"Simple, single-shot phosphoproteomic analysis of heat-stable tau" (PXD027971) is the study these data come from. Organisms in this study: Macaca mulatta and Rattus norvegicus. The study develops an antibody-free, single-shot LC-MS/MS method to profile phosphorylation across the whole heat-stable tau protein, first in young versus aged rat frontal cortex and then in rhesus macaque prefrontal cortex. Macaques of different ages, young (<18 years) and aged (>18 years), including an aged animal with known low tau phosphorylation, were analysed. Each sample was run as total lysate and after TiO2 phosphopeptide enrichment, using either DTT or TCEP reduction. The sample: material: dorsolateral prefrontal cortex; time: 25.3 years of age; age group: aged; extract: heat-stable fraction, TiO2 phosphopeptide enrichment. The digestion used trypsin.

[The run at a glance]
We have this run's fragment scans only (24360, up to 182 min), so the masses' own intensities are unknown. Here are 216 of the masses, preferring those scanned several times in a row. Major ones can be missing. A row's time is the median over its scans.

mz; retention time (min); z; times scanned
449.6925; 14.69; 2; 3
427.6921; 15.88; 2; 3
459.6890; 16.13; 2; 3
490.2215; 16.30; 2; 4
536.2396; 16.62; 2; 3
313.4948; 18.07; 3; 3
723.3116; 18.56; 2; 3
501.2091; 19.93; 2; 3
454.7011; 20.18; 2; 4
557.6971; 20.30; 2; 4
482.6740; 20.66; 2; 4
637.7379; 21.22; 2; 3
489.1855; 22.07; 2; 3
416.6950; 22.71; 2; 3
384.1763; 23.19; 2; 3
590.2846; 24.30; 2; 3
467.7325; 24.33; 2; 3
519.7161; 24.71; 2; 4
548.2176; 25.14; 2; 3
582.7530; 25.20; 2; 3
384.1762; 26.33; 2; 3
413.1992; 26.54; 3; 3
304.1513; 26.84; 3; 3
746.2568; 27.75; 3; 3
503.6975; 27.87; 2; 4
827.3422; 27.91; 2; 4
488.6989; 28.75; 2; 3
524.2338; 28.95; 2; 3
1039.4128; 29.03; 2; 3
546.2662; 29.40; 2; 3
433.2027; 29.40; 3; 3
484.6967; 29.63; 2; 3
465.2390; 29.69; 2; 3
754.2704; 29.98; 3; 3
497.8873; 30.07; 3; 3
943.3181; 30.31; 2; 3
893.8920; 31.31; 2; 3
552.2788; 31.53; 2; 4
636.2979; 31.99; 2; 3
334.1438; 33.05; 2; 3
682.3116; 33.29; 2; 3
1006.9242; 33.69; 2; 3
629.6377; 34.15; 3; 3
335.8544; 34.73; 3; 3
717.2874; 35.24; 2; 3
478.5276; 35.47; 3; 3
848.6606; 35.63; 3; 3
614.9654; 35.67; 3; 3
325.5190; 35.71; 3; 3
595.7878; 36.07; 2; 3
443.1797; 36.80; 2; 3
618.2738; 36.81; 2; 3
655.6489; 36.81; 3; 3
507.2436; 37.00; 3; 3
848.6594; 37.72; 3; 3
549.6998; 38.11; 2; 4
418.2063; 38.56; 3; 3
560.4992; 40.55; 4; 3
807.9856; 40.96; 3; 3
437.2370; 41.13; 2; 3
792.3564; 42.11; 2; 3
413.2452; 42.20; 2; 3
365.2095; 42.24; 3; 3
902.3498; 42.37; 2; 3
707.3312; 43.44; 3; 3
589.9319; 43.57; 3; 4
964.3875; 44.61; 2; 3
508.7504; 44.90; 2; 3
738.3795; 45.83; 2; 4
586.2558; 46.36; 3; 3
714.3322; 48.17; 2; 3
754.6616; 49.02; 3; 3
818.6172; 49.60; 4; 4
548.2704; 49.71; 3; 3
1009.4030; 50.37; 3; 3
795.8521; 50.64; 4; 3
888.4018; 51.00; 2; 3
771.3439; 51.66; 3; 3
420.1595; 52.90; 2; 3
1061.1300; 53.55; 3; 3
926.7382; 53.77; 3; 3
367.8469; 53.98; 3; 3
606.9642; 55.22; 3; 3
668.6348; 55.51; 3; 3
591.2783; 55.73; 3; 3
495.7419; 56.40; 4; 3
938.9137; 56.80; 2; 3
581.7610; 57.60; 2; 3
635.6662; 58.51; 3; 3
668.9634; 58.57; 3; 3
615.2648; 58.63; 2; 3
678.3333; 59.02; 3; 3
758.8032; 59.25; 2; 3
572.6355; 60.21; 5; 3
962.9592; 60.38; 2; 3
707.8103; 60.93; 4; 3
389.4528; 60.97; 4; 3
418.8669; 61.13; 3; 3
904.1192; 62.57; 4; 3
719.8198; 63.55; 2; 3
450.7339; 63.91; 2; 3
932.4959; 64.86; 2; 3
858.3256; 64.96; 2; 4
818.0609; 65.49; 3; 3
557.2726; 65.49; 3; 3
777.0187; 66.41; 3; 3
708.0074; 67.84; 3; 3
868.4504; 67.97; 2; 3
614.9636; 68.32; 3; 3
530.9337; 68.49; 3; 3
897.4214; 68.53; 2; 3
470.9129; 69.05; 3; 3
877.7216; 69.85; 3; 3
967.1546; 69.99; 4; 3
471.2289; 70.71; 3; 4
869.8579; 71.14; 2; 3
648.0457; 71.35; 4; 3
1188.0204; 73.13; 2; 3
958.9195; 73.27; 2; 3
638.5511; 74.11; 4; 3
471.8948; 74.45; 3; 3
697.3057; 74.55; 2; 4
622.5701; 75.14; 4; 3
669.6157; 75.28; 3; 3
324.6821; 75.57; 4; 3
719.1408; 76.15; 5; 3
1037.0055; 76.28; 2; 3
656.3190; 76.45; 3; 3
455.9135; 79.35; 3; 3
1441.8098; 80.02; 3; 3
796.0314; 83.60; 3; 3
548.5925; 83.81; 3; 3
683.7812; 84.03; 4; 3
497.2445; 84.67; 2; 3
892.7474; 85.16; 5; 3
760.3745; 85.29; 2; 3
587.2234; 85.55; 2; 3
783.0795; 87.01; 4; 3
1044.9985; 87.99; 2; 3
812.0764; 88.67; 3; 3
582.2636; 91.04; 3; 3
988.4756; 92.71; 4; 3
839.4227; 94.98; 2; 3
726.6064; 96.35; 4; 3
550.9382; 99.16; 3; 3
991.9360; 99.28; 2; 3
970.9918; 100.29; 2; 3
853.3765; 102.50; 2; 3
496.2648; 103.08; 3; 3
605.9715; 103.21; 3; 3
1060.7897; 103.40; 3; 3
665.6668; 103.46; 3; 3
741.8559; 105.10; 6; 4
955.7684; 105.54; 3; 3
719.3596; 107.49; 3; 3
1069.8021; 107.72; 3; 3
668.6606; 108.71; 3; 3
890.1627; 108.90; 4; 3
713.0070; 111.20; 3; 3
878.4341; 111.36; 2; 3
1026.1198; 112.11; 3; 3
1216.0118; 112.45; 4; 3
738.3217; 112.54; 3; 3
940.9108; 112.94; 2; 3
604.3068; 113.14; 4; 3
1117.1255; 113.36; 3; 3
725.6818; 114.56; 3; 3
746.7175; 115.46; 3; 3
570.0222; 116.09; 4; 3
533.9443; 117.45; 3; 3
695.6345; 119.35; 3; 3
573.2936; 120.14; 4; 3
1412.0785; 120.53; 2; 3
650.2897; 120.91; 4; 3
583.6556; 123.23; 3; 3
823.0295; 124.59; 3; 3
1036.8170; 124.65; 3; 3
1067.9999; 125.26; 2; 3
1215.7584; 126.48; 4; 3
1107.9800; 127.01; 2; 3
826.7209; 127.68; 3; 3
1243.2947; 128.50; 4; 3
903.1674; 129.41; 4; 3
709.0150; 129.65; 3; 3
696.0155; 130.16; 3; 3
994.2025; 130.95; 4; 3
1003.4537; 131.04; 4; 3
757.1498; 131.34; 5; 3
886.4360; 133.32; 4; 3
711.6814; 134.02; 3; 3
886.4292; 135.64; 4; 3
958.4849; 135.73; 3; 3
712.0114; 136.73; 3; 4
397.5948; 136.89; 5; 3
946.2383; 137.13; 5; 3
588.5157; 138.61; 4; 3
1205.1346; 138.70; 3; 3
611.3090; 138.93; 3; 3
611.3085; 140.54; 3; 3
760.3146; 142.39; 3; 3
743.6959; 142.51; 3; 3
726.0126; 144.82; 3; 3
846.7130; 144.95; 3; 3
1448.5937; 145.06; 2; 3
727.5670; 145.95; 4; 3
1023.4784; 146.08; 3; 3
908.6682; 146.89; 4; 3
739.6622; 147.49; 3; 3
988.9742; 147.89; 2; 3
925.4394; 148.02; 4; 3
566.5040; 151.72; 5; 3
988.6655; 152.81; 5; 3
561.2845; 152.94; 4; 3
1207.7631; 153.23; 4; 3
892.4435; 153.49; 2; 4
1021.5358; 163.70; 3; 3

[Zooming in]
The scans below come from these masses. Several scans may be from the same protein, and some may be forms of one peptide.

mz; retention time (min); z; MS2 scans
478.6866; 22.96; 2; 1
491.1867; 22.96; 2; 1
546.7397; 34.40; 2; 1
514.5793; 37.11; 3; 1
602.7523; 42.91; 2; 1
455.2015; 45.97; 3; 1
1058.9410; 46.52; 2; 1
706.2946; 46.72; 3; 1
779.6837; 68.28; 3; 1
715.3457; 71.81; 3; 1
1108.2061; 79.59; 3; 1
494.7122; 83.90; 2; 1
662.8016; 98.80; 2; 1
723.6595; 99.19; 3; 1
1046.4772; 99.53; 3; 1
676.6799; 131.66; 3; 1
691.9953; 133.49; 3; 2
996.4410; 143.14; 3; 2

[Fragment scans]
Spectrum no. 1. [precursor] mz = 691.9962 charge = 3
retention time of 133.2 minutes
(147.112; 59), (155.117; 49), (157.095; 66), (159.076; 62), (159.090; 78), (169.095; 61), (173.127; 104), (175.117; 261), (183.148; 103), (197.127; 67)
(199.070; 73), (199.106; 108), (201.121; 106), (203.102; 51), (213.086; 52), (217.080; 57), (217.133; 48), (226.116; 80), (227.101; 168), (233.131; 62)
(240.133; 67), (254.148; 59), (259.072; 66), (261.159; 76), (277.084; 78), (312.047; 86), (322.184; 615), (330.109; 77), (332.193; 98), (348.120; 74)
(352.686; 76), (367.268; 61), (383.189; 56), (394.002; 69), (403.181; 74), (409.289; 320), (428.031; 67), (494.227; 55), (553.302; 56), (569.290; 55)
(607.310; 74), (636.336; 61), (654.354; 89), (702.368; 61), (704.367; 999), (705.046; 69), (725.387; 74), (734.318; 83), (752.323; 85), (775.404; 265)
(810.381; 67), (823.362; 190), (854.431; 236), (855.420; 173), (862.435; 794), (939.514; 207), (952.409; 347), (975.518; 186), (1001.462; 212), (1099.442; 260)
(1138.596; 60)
Peptide candidates:
1. S[+79.9663]RVDLTAEM[+15.9949]ISAPLGDFR: 85%
2. SRVDLT[+79.9663]AEM[+15.9949]ISAPLGDFR: 10%
Ion assignments (top candidate): 704.367 -> y6 | 862.435 -> y8 | 322.184 -> y2 | 952.409 -> b8 | 775.404 -> y7 | 175.117 -> y1 | 1099.442 -> b9 | 854.431 -> b8-H3PO4 | 1001.462 -> b9-H3PO4 | 823.362 -> b7 | 975.518 -> y9 | 201.121 -> internal-IS | 173.127 -> internal-IS-CO | 654.354 -> b6-H3PO4 | 752.323 -> b6 | 734.318 -> b13²⁺ | 277.084 -> internal-EM[+15.9949] | 330.109 -> internal-AEM[+15.9949]-H2O | 352.686 -> y6²⁺ | 348.120 -> internal-AEM[+15.9949] | 725.387 -> b7-H3PO4 | 403.181 -> b7-H2O²⁺ | 607.310 -> y5 | 810.381 -> b15-H2O²⁺ | 259.072 -> internal-EM[+15.9949]-H2O | 159.076 -> internal-SA | 169.095 -> internal-AP | 553.302 -> b5-H3PO4 | 383.189 -> internal-PLGD | 494.227 -> y4

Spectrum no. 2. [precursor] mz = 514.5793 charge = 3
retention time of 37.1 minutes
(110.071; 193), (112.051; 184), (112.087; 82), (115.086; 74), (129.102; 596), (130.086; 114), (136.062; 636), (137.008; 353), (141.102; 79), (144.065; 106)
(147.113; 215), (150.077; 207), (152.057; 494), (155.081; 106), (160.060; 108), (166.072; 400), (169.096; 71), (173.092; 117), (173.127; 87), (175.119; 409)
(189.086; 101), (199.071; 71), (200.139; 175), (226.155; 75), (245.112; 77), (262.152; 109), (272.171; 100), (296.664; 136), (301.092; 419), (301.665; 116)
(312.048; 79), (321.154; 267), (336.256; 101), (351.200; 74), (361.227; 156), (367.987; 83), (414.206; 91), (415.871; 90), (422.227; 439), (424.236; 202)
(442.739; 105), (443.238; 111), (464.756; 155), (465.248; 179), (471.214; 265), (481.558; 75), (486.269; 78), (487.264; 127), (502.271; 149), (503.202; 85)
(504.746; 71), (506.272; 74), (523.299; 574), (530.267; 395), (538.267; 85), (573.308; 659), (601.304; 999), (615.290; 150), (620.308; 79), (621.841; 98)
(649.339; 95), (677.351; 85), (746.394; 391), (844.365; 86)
Peptide candidates:
1. RGSSAAAPPGS[+79.9663]PPPGR: 90%
Ion assignments: 601.304 -> b7 | 573.308 -> a7 | 523.299 -> y5 | 422.227 -> y9-H3PO4²⁺ | 175.119 -> y1 | 530.267 -> b6 | 746.394 -> y8-H3PO4 | 471.214 -> y9²⁺ | 502.271 -> a6 | 296.664 -> y6-H3PO4²⁺ | 262.152 -> y5²⁺ | 649.339 -> y7-H3PO4 | 844.365 -> y8 | 112.087 -> immonium R-NH3 | 506.272 -> y5-NH3

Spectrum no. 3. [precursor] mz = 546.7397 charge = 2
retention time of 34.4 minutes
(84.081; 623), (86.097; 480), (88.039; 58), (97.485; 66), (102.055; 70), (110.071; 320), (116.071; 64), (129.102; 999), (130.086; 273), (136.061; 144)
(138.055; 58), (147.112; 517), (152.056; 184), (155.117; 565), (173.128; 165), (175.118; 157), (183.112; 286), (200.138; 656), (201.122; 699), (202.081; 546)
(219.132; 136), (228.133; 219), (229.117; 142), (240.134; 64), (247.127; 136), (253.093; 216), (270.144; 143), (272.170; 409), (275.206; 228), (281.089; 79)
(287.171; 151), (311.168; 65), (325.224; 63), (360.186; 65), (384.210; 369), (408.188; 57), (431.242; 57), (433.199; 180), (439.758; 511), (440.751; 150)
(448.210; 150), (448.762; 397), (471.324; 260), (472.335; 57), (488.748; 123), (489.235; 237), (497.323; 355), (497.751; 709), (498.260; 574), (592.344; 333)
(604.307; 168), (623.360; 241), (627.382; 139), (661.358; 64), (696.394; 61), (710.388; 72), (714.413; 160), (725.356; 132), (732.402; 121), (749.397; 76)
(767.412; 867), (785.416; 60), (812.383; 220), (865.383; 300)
Peptide candidates:
1. S[+79.9663]LSSS[+79.9663]PVKK: 65%
2. S[+79.9663]LSS[+79.9663]SPVKK: 35%
Ion assignments (top candidate): 129.102 -> y1-H2O | 497.751 -> p-H3PO4²⁺ | 84.081 -> immonium K-NH3 | 147.112 -> y1 | 86.097 -> immonium L/I | 183.112 -> b2-H3PO4 | 130.086 -> y1-NH3 | 471.324 -> y4 | 275.206 -> y2 | 812.383 -> y7 | 253.093 -> a2 | 714.413 -> y7-H3PO4 | 270.144 -> b3-H3PO4 | 627.382 -> y6-H3PO4 | 725.356 -> y6 | 281.089 -> b2 | 325.224 -> internal-PVK

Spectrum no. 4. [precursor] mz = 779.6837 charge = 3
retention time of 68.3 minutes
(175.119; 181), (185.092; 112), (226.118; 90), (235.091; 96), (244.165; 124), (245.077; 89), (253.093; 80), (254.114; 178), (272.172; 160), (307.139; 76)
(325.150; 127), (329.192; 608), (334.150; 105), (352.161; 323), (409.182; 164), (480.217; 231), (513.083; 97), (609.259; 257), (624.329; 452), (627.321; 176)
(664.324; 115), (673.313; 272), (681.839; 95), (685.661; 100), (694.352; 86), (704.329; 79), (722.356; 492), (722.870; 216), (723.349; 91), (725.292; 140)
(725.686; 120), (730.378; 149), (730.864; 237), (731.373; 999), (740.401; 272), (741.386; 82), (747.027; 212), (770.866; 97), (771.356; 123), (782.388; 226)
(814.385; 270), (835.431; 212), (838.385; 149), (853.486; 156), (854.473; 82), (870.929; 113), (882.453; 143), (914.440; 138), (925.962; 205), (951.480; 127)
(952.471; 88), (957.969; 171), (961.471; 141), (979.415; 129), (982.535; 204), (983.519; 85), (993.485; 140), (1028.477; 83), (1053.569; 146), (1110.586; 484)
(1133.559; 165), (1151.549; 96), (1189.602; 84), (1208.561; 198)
Peptide candidates:
1. SPS[+79.9663]ASSLSSM[+15.9949]SSVASSVSSRPSR: 65%
2. S[+79.9663]PSASSLSSM[+15.9949]SSVASSVSSRPSR: 25%
Ion assignments (top candidate): 814.385 -> y16²⁺ | 782.388 -> y16-CH4SO²⁺ | 747.027 -> p-H3PO4³⁺ | 925.962 -> y19-CH4SO²⁺ | 175.119 -> y1 | 254.114 -> b3-H3PO4 | 957.969 -> y19²⁺ | 993.485 -> y20²⁺ | 914.440 -> y18²⁺ | 325.150 -> b4-H3PO4 | 870.929 -> y17²⁺ | 185.092 -> b2 | 770.866 -> y15²⁺

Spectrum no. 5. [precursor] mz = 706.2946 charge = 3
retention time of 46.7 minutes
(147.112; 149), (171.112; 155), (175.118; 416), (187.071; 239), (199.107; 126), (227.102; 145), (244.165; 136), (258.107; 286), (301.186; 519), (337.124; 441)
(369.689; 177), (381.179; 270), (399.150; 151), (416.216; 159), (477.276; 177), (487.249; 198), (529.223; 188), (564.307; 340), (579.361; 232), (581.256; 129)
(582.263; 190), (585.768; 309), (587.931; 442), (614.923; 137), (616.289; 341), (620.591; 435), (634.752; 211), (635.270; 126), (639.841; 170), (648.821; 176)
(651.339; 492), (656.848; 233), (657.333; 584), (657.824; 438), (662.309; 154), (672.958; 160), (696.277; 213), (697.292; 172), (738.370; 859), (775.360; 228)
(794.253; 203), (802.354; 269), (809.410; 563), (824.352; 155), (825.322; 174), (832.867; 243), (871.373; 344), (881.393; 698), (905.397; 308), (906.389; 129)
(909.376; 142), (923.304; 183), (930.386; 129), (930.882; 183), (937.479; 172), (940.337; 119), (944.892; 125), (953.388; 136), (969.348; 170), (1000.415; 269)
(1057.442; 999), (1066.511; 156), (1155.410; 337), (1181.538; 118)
Peptide candidates:
1. AGEPDGES[+79.9663]LDEQASSSSSKR: 99%
Ion assignments: 738.370 -> y7 | 881.393 -> y17-H3PO4²⁺ | 809.410 -> y8 | 651.339 -> y6 | 620.591 -> y17³⁺ | 175.118 -> y1 | 564.307 -> y5 | 258.107 -> b3 | 832.867 -> y16-H3PO4²⁺ | 775.360 -> y15-H3PO4²⁺ | 582.263 -> y11-H2O²⁺ | 930.882 -> y17²⁺ 13C | 369.689 -> y7²⁺ | 477.276 -> y4 | 1066.511 -> y10 | 824.352 -> y15²⁺ | 399.150 -> internal-GEPD | 953.388 -> b10-H3PO4 | 930.386 -> y17²⁺ | 1181.538 -> y11

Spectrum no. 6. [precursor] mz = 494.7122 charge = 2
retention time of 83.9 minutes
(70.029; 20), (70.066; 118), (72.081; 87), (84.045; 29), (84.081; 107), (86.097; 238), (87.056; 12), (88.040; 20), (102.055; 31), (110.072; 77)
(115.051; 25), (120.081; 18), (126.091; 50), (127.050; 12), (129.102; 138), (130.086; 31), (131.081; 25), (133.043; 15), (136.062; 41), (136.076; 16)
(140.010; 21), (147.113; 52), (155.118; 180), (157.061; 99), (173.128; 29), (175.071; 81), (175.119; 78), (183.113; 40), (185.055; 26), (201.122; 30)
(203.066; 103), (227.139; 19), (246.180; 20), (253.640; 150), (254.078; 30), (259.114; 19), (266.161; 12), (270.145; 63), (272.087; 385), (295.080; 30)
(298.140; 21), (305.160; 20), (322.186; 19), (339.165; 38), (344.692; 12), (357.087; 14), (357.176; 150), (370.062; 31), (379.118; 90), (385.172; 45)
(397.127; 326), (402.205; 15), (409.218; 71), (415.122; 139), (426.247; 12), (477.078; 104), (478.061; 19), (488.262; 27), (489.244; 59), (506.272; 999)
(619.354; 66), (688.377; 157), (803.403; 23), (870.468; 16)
Peptide candidates:
1. SDS[+79.9663]LPSFR: 99%
Ion assignments: 506.272 -> y4 | 272.087 -> b3-H3PO4 | 86.097 -> immonium L/I | 688.377 -> y6-H3PO4 | 253.640 -> y4²⁺ | 70.066 -> immonium P | 203.066 -> b2 | 175.071 -> a2 | 175.119 -> y1 | 409.218 -> y3 | 619.354 -> y5 | 489.244 -> y4-NH3 | 385.172 -> b4-H3PO4 | 370.062 -> b3 | 488.262 -> y4-H2O | 185.055 -> b2-H2O | 803.403 -> y7-H3PO4 | 88.040 -> immonium D | 305.160 -> y2-NH3 | 322.186 -> y2 | 120.081 -> immonium F | 402.205 -> y7-H3PO4²⁺ | 344.692 -> y6-H3PO4²⁺

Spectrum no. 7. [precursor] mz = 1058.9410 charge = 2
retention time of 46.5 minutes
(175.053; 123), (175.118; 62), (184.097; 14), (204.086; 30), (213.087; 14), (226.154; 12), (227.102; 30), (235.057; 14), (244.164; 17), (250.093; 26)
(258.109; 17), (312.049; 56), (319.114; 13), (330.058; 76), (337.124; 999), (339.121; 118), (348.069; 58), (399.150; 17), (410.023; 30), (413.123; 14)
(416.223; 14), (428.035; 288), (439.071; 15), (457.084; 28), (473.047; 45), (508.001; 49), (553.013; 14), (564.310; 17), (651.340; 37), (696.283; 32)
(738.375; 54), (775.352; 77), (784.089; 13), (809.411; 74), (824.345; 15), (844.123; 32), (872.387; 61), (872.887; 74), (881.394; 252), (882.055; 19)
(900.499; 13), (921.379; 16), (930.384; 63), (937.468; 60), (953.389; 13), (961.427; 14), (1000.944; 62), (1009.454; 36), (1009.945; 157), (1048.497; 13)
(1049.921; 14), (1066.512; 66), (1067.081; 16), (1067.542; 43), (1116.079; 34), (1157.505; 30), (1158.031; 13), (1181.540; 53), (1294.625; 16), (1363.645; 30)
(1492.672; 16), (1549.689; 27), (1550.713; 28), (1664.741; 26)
Same neutral mass as scan 5, at another charge and at about the same time. Shared peaks include that scan's y5, y6, y7, y8, y10, y11, y15²⁺ and y17²⁺.
Peptide candidates:
1. AGEPDGES[+79.9663]LDEQASSSSSKR: 99%
Ion assignments: 881.394 -> y17-H3PO4²⁺ | 1009.945 -> p-H3PO4²⁺ | 775.352 -> y15-H3PO4²⁺ | 809.411 -> y8 | 1066.512 -> y10 | 930.384 -> y17²⁺ | 175.118 -> y1 | 937.468 -> y9 | 738.375 -> y7 | 1181.540 -> y11 | 651.340 -> y6 | 1363.645 -> y13-H3PO4 | 1664.741 -> y16-H3PO4 | 399.150 -> internal-GEPD | 258.109 -> b3 | 564.310 -> y5 | 1294.625 -> y12 | 921.379 -> y17-H2O²⁺ | 824.345 -> y15²⁺ | 1049.921 -> p-H2O²⁺ | 953.389 -> b10-H3PO4 | 1048.497 -> y10-H2O

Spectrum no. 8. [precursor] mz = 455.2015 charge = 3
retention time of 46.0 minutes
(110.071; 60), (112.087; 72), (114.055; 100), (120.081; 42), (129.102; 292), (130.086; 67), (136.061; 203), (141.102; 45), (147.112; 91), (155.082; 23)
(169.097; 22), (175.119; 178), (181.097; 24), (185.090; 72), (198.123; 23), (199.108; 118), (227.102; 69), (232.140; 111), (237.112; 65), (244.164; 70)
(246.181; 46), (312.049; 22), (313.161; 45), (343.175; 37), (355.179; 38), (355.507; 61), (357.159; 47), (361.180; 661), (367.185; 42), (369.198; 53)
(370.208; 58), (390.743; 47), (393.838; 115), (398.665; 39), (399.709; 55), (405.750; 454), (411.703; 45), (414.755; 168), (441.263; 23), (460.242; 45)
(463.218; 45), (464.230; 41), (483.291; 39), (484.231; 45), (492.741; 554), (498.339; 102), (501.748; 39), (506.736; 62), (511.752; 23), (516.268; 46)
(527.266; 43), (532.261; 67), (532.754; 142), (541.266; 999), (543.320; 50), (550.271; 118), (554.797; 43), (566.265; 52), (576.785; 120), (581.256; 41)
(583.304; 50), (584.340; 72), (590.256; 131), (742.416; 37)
Peptide candidates:
1. [+42.0106]-AAPGERGS[+79.9663]FHGR: 99%
Ion assignments: 541.266 -> y10-H3PO4²⁺ | 492.741 -> y9-H3PO4²⁺ | 175.119 -> y1 | 590.256 -> y10²⁺ | 576.785 -> y11-H3PO4²⁺ | 393.838 -> y10³⁺ | 232.140 -> y2 | 114.055 -> b1 | 112.087 -> immonium R-NH3 | 185.090 -> b2 | 110.071 -> immonium H | 399.709 -> y7-H3PO4²⁺ | 369.198 -> y3 | 516.268 -> y4 | 120.081 -> immonium F | 581.256 -> y10-H2O²⁺ | 464.230 -> y8-H3PO4²⁺

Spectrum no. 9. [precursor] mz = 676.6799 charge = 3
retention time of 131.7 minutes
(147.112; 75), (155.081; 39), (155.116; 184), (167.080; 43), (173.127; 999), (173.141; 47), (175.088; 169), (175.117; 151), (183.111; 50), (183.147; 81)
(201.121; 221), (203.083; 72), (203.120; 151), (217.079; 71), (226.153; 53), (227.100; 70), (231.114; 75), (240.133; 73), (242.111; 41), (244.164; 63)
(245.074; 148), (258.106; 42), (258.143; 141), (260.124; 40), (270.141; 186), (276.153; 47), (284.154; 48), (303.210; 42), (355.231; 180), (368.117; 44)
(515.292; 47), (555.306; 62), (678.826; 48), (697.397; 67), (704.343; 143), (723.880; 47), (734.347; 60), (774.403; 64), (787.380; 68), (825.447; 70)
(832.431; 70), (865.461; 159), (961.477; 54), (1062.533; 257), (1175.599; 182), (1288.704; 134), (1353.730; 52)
Peptide candidates:
1. SIS[+79.9663]LTSALLTEKDAELEK: 50%
2. SIS[+79.9663]ITSALLTEKDAELEK: 50%
Ion assignments (top candidate): 173.127 -> a2 | 1062.533 -> y9 | 201.121 -> b2 | 270.141 -> b3-H3PO4 | 1175.599 -> y10 | 865.461 -> y16-H3PO4²⁺ | 704.343 -> y6 | 258.143 -> y2-H2O | 1288.704 -> y11 | 147.112 -> y1 | 832.431 -> y7 | 774.403 -> y14²⁺ | 961.477 -> y8 | 183.111 -> b2-H2O | 723.880 -> y13²⁺ | 276.153 -> y2 | 368.117 -> b3 | 242.111 -> internal-TSA-H2O | 260.124 -> internal-TSA

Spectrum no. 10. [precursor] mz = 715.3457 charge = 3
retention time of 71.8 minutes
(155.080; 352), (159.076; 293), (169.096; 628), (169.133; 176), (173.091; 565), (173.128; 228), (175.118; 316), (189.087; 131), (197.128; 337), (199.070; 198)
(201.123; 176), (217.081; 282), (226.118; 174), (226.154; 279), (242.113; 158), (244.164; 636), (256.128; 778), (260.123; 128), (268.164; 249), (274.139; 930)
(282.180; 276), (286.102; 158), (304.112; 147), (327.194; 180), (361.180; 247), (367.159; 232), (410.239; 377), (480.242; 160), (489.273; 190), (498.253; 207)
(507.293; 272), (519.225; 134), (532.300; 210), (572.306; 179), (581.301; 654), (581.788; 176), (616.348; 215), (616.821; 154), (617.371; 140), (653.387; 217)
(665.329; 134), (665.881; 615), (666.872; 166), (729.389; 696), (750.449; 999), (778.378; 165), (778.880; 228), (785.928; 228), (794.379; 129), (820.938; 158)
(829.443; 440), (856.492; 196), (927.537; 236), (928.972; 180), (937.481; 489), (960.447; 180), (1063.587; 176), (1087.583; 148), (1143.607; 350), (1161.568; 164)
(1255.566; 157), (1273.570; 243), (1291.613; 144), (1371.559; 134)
Peptide candidates:
1. TASESISNLSEAGS[+79.9663]IKKGER: 98%
Ion assignments: 729.389 -> y14-H3PO4²⁺ | 173.091 -> b2 | 937.481 -> y18-H3PO4²⁺ | 829.443 -> y16-H3PO4²⁺ | 155.080 -> b2-H2O | 1143.607 -> y11-H3PO4 | 175.118 -> y1 | 361.180 -> y3 | 927.537 -> y9-H3PO4 | 785.928 -> y15-H3PO4²⁺ | 778.880 -> y14²⁺ 13C | 856.492 -> y8-H3PO4 | 489.273 -> y4 | 572.306 -> y11-H3PO4²⁺ | 778.378 -> y14²⁺ | 286.102 -> internal-SES-H2O | 242.113 -> b3-H2O | 304.112 -> internal-SES | 617.371 -> y5 | 260.123 -> b3

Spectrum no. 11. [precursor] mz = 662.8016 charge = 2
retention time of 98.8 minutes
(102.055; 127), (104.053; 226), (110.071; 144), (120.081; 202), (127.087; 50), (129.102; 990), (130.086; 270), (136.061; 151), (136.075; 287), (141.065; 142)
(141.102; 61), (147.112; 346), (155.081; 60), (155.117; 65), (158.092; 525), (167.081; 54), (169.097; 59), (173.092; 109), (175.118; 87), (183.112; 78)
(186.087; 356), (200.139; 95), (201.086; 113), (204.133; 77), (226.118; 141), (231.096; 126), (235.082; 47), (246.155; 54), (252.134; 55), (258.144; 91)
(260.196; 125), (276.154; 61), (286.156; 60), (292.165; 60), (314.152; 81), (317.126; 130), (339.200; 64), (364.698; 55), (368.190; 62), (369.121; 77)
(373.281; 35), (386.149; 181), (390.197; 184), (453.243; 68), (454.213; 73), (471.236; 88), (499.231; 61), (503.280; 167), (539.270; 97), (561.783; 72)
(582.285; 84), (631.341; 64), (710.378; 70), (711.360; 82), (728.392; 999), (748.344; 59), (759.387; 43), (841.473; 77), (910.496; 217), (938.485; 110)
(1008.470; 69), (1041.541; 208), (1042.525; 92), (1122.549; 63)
Peptide candidates:
1. NAMS[+79.9663]LPQLNEK: 99%
Ion assignments: 728.392 -> y6 | 129.102 -> y1-H2O | 158.092 -> a2 | 186.087 -> b2 | 147.112 -> y1 | 130.086 -> y1-NH3 | 104.053 -> immonium M | 910.496 -> y8-H3PO4 | 1041.541 -> y9-H3PO4 | 390.197 -> y3 | 386.149 -> b4-H3PO4 | 503.280 -> y4 | 226.118 -> internal-PQ | 317.126 -> b3 | 102.055 -> immonium E | 258.144 -> y2-H2O | 582.285 -> internal-PQLNE | 711.360 -> y6-NH3 | 841.473 -> y7 | 710.378 -> y6-H2O | 1008.470 -> y8 | 453.243 -> internal-PQLN | 339.200 -> internal-LPQ | 631.341 -> y5 | 276.154 -> y2 | 499.231 -> b5-H3PO4 | 364.698 -> y6²⁺

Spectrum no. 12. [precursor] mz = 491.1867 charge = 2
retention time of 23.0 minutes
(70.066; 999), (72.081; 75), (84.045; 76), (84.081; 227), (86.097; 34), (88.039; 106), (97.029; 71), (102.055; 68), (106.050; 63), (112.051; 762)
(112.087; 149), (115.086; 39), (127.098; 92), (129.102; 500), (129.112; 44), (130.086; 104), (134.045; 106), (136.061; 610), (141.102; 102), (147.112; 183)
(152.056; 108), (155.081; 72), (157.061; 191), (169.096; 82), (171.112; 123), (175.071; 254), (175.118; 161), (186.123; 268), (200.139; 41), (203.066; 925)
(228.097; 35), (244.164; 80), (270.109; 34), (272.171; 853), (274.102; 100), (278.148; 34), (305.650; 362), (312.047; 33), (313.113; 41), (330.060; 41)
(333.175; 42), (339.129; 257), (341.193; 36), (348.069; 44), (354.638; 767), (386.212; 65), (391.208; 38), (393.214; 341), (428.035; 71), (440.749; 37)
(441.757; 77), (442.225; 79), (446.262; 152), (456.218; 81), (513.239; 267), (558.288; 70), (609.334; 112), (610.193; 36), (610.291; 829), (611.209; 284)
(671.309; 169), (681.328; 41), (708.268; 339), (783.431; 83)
Peptide candidates: no reliable match

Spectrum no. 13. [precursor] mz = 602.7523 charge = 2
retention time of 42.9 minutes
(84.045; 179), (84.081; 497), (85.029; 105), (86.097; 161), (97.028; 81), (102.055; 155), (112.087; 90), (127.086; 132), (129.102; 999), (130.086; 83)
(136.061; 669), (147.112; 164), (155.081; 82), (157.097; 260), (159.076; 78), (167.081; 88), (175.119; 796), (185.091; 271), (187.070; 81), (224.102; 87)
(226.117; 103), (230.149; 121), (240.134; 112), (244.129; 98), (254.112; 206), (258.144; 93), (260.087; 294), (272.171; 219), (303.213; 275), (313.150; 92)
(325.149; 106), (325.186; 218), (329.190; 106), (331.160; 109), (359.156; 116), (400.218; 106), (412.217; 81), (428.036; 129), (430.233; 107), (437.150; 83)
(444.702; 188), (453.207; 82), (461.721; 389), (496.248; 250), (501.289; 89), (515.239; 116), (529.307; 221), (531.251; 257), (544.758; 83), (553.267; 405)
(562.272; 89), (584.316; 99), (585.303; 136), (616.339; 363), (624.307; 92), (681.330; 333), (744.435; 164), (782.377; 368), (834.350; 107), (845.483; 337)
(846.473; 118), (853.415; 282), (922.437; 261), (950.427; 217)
Peptide candidates:
1. SPS[+79.9663]ATGQSSFR: 95%
Ion assignments: 175.119 -> y1 | 461.721 -> y9-H3PO4²⁺ | 782.377 -> y7 | 681.330 -> y6 | 853.415 -> y8 | 185.091 -> b2 | 922.437 -> y9-H3PO4 | 157.097 -> a2 | 496.248 -> y4 | 254.112 -> b3-H3PO4 | 84.045 -> immonium Q-NH3 | 325.149 -> b4-H3PO4 | 624.307 -> y5 | 112.087 -> immonium R-NH3 | 167.081 -> b2-H2O

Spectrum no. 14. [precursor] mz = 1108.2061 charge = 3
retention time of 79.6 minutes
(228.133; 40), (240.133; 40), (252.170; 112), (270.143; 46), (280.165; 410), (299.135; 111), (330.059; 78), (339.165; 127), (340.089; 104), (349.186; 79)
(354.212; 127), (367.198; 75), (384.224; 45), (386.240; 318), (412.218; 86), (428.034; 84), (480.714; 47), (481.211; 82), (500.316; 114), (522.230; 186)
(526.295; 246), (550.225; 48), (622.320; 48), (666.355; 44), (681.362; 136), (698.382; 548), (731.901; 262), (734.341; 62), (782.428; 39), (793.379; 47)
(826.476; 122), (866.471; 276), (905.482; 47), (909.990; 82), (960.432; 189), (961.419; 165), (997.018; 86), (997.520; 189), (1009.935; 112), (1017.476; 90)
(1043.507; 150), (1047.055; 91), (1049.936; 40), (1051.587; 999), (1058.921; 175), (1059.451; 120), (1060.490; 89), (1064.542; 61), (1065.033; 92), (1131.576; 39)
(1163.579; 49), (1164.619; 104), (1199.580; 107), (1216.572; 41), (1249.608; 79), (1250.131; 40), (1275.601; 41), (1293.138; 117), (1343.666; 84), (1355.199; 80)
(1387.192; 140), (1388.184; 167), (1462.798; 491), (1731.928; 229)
Peptide candidates:
1. ATS[+79.9663]PLSTSTASM[+15.9949]VSSSPATPSNIPQKPSQPAAK: 90%
2. AT[+79.9663]SPLSTSTASM[+15.9949]VSSSPATPSNIPQKPSQPAAK: 10%
Ion assignments (top candidate): 1051.587 -> y10 | 698.382 -> y7 | 1462.798 -> y14 | 386.240 -> y4 | 866.471 -> y17²⁺ | 731.901 -> y14²⁺ | 526.295 -> y10²⁺ | 1731.928 -> y17 | 997.520 -> y20²⁺ 13C | 522.230 -> a5 | 1387.192 -> y28²⁺ | 681.362 -> y7-NH3 | 354.212 -> internal-PQK | 339.165 -> b4-H3PO4 | 826.476 -> y8 | 1293.138 -> y26²⁺ | 299.135 -> internal-PSN | 340.089 -> b3 | 412.218 -> internal-PSNI | 997.018 -> y20²⁺ | 1343.666 -> y27²⁺ | 909.990 -> y18²⁺ | 367.198 -> internal-PATP | 1163.579 -> y23²⁺ | 550.225 -> b5 | 270.143 -> internal-PAT | 666.355 -> internal-PQKPSQ | 240.133 -> internal-PAA | 228.133 -> internal-NI | 782.428 -> y15²⁺

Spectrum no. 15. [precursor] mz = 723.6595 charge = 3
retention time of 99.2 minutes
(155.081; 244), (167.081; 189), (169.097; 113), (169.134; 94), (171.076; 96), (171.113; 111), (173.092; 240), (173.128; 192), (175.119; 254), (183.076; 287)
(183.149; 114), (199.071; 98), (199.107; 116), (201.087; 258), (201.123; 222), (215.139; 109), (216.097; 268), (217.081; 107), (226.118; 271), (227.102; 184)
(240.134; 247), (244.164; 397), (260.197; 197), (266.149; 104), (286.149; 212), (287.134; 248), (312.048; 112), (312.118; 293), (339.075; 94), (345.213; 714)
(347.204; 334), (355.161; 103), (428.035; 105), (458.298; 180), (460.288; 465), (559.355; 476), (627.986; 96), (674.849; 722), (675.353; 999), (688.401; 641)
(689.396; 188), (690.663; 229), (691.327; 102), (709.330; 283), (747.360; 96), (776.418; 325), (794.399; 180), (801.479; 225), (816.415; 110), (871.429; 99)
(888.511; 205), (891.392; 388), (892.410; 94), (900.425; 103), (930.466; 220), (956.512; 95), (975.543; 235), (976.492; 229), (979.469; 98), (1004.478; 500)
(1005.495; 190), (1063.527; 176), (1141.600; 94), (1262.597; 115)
Peptide candidates:
1. SQAAS[+79.9663]PGQTNGDSSLEVLATR: 85%
Ion assignments: 688.401 -> y6 | 559.355 -> y5 | 460.288 -> y4 | 347.204 -> y3 | 709.330 -> b8-H3PO4 | 216.097 -> b2 | 175.119 -> y1 | 287.134 -> b3 | 975.543 -> y9 | 801.479 -> y7 | 888.511 -> y8 | 199.071 -> b2-NH3

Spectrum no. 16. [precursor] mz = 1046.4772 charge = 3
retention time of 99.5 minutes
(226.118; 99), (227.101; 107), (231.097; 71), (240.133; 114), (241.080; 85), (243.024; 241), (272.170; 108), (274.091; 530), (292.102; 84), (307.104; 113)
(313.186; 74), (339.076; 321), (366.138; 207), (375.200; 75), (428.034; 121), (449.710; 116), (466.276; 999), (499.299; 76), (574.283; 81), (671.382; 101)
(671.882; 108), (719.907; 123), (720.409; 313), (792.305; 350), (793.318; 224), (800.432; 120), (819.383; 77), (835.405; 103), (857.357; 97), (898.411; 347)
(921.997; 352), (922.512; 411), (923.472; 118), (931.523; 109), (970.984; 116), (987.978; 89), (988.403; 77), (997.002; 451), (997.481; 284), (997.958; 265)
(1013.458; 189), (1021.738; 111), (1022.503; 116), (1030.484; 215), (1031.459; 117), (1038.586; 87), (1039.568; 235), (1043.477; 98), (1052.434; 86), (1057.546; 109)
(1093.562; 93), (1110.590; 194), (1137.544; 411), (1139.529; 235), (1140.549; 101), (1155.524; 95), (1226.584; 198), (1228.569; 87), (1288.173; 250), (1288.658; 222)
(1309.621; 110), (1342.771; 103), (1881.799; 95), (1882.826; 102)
Peptide candidates:
1. ERDFEDPYSGGSSGSAALATPAAPGPT[+79.9663]PPPR selected as M+2: 90%
Ion assignments: 466.276 -> y4 | 1137.544 -> y11 | 792.305 -> b6 | 898.411 -> y8 | 1039.568 -> y11-H3PO4 | 800.432 -> y8-H3PO4 | 449.710 -> y8²⁺ | 240.133 -> internal-PAA | 1309.621 -> y13 | 272.170 -> y2 | 226.118 -> internal-APG | 857.357 -> b17²⁺ | 1052.434 -> b8

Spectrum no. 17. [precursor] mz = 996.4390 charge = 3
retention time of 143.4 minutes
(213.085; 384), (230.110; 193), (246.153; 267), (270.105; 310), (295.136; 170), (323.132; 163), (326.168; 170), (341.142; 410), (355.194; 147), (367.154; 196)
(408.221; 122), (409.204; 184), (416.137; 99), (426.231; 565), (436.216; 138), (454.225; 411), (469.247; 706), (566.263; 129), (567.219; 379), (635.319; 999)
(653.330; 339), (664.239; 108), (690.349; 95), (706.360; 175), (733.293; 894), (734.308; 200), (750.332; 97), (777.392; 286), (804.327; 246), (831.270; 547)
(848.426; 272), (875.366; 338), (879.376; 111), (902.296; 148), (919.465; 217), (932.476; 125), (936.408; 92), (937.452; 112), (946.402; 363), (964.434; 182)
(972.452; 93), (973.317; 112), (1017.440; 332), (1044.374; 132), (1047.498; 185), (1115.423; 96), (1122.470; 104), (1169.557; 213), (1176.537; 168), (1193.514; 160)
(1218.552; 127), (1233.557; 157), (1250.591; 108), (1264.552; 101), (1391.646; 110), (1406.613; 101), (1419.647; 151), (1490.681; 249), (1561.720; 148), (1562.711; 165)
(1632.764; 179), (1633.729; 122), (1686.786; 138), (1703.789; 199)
Peptide candidates:
1. AGPDLPSLPSHALEDEGWAAAAPS[+79.9663]PGS[+79.9663]AR: 90%
Ion assignments: 733.293 -> y7-H3PO4 | 469.247 -> y5-H3PO4 | 426.231 -> a5 | 831.270 -> y7 | 454.225 -> b5 | 341.142 -> b4 | 213.085 -> internal-PD | 567.219 -> y5 | 946.402 -> y10-H3PO4 | 875.366 -> y9-H3PO4 | 1017.440 -> y11-H3PO4 | 270.105 -> internal-GPD | 848.426 -> b9 | 246.153 -> y2 | 804.327 -> y8-H3PO4 | 367.154 -> y7-H3PO4²⁺ | 326.168 -> internal-PDL | 323.132 -> b4-H2O | 902.296 -> y8 | 1686.786 -> b17 | 436.216 -> b5-H2O | 1044.374 -> y10 | 1218.552 -> y24-H3PO4²⁺ | 416.137 -> y7²⁺ | 1115.423 -> y11 | 972.452 -> b19²⁺

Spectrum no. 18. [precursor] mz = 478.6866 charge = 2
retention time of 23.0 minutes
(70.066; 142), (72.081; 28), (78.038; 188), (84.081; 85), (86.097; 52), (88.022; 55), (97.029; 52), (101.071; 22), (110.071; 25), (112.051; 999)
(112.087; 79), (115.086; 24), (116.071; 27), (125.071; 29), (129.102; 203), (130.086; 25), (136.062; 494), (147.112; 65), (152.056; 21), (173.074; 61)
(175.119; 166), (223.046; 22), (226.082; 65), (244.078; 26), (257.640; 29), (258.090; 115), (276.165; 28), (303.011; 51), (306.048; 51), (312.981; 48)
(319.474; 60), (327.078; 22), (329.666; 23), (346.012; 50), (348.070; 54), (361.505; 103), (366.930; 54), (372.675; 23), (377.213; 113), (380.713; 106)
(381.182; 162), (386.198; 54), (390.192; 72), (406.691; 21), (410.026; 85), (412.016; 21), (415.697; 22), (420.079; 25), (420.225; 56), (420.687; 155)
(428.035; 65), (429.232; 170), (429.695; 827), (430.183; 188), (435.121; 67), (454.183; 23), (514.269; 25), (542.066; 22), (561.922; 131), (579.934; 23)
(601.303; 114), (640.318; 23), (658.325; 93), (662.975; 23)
Peptide candidates:
1. S[+79.9663]MGSHTTR: 99%
Ion assignments: 429.695 -> p-H3PO4²⁺ | 175.119 -> y1 | 258.090 -> b3-H3PO4 | 601.303 -> y5 | 377.213 -> y3 | 658.325 -> y6 | 112.087 -> immonium R-NH3 | 257.640 -> y4²⁺ | 276.165 -> y2 | 514.269 -> y4 | 110.071 -> immonium H | 329.666 -> y6²⁺ | 640.318 -> y6-H2O

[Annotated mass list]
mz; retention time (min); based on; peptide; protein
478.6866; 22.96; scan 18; S[+79.9663]MGSHTTR; CDC42EP4
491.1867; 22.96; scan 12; unassigned; -
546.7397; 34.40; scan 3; S[+79.9663]LSSS[+79.9663]PVKK (site uncertain); CDC42EP4
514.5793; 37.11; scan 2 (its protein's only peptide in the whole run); RGSSAAAPPGS[+79.9663]PPPGR; STK32C (rests on one peptide)
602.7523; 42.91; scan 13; SPS[+79.9663]ATGQSSFR; MAST4
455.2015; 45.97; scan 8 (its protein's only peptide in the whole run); [+42.0106]-AAPGERGS[+79.9663]FHGR; GFER (rests on one peptide)
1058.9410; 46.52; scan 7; AGEPDGES[+79.9663]LDEQASSSSSKR; CDC42EP4
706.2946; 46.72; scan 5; AGEPDGES[+79.9663]LDEQASSSSSKR; CDC42EP4
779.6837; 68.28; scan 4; SPS[+79.9663]ASSLSSM[+15.9949]SSVASSVSSRPSR (site uncertain); CLIP1
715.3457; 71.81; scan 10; TASESISNLSEAGS[+79.9663]IKKGER; CLIP1
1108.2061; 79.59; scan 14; ATS[+79.9663]PLSTSTASM[+15.9949]VSSSPATPSNIPQKPSQPAAK (site uncertain); CLIP1
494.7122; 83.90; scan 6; SDS[+79.9663]LPSFR; MAST4
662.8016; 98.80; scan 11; NAMS[+79.9663]LPQLNEK; CDC42EP4
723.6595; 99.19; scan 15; SQAAS[+79.9663]PGQTNGDSSLEVLATR; PDLIM2
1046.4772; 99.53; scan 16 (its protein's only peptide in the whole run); ERDFEDPYSGGSSGSAALATPAAPGPT[+79.9663]PPPR selected as M+2; SHF (rests on one peptide)
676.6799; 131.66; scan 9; SIS[+79.9663]LTSALLTEKDAELEK (I or L uncertain); CLIP1
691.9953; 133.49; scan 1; S[+79.9663]RVDLTAEM[+15.9949]ISAPLGDFR (site uncertain); CDC42EP4
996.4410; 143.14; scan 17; AGPDLPSLPSHALEDEGWAAAAPS[+79.9663]PGS[+79.9663]AR; CDC42EP4

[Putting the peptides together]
- Scans 1, 3, 5, 7, 11, 17 and 18: 6 peptides of CDC42 effector protein 4 (CDC42EP4, F7F354). These scans cover residues 18-35, 57-76, 115-125, 138-146 and 269-305 of its 356 residues.
- Scans 4, 9, 10 and 14: 4 peptides of CAP-Gly domain containing linker protein 1 (CLIP1, F6T4A4). These scans cover residues 145-177, 191-210, 310-332 and 1990-2007 of its 2194 residues.
- Scans 6 and 13: 2 peptides of non-specific serine/threonine protein kinase (MAST4, A0A5F7ZCH5). These scans cover residues 2472-2482 and 2550-2557 of its 2655 residues.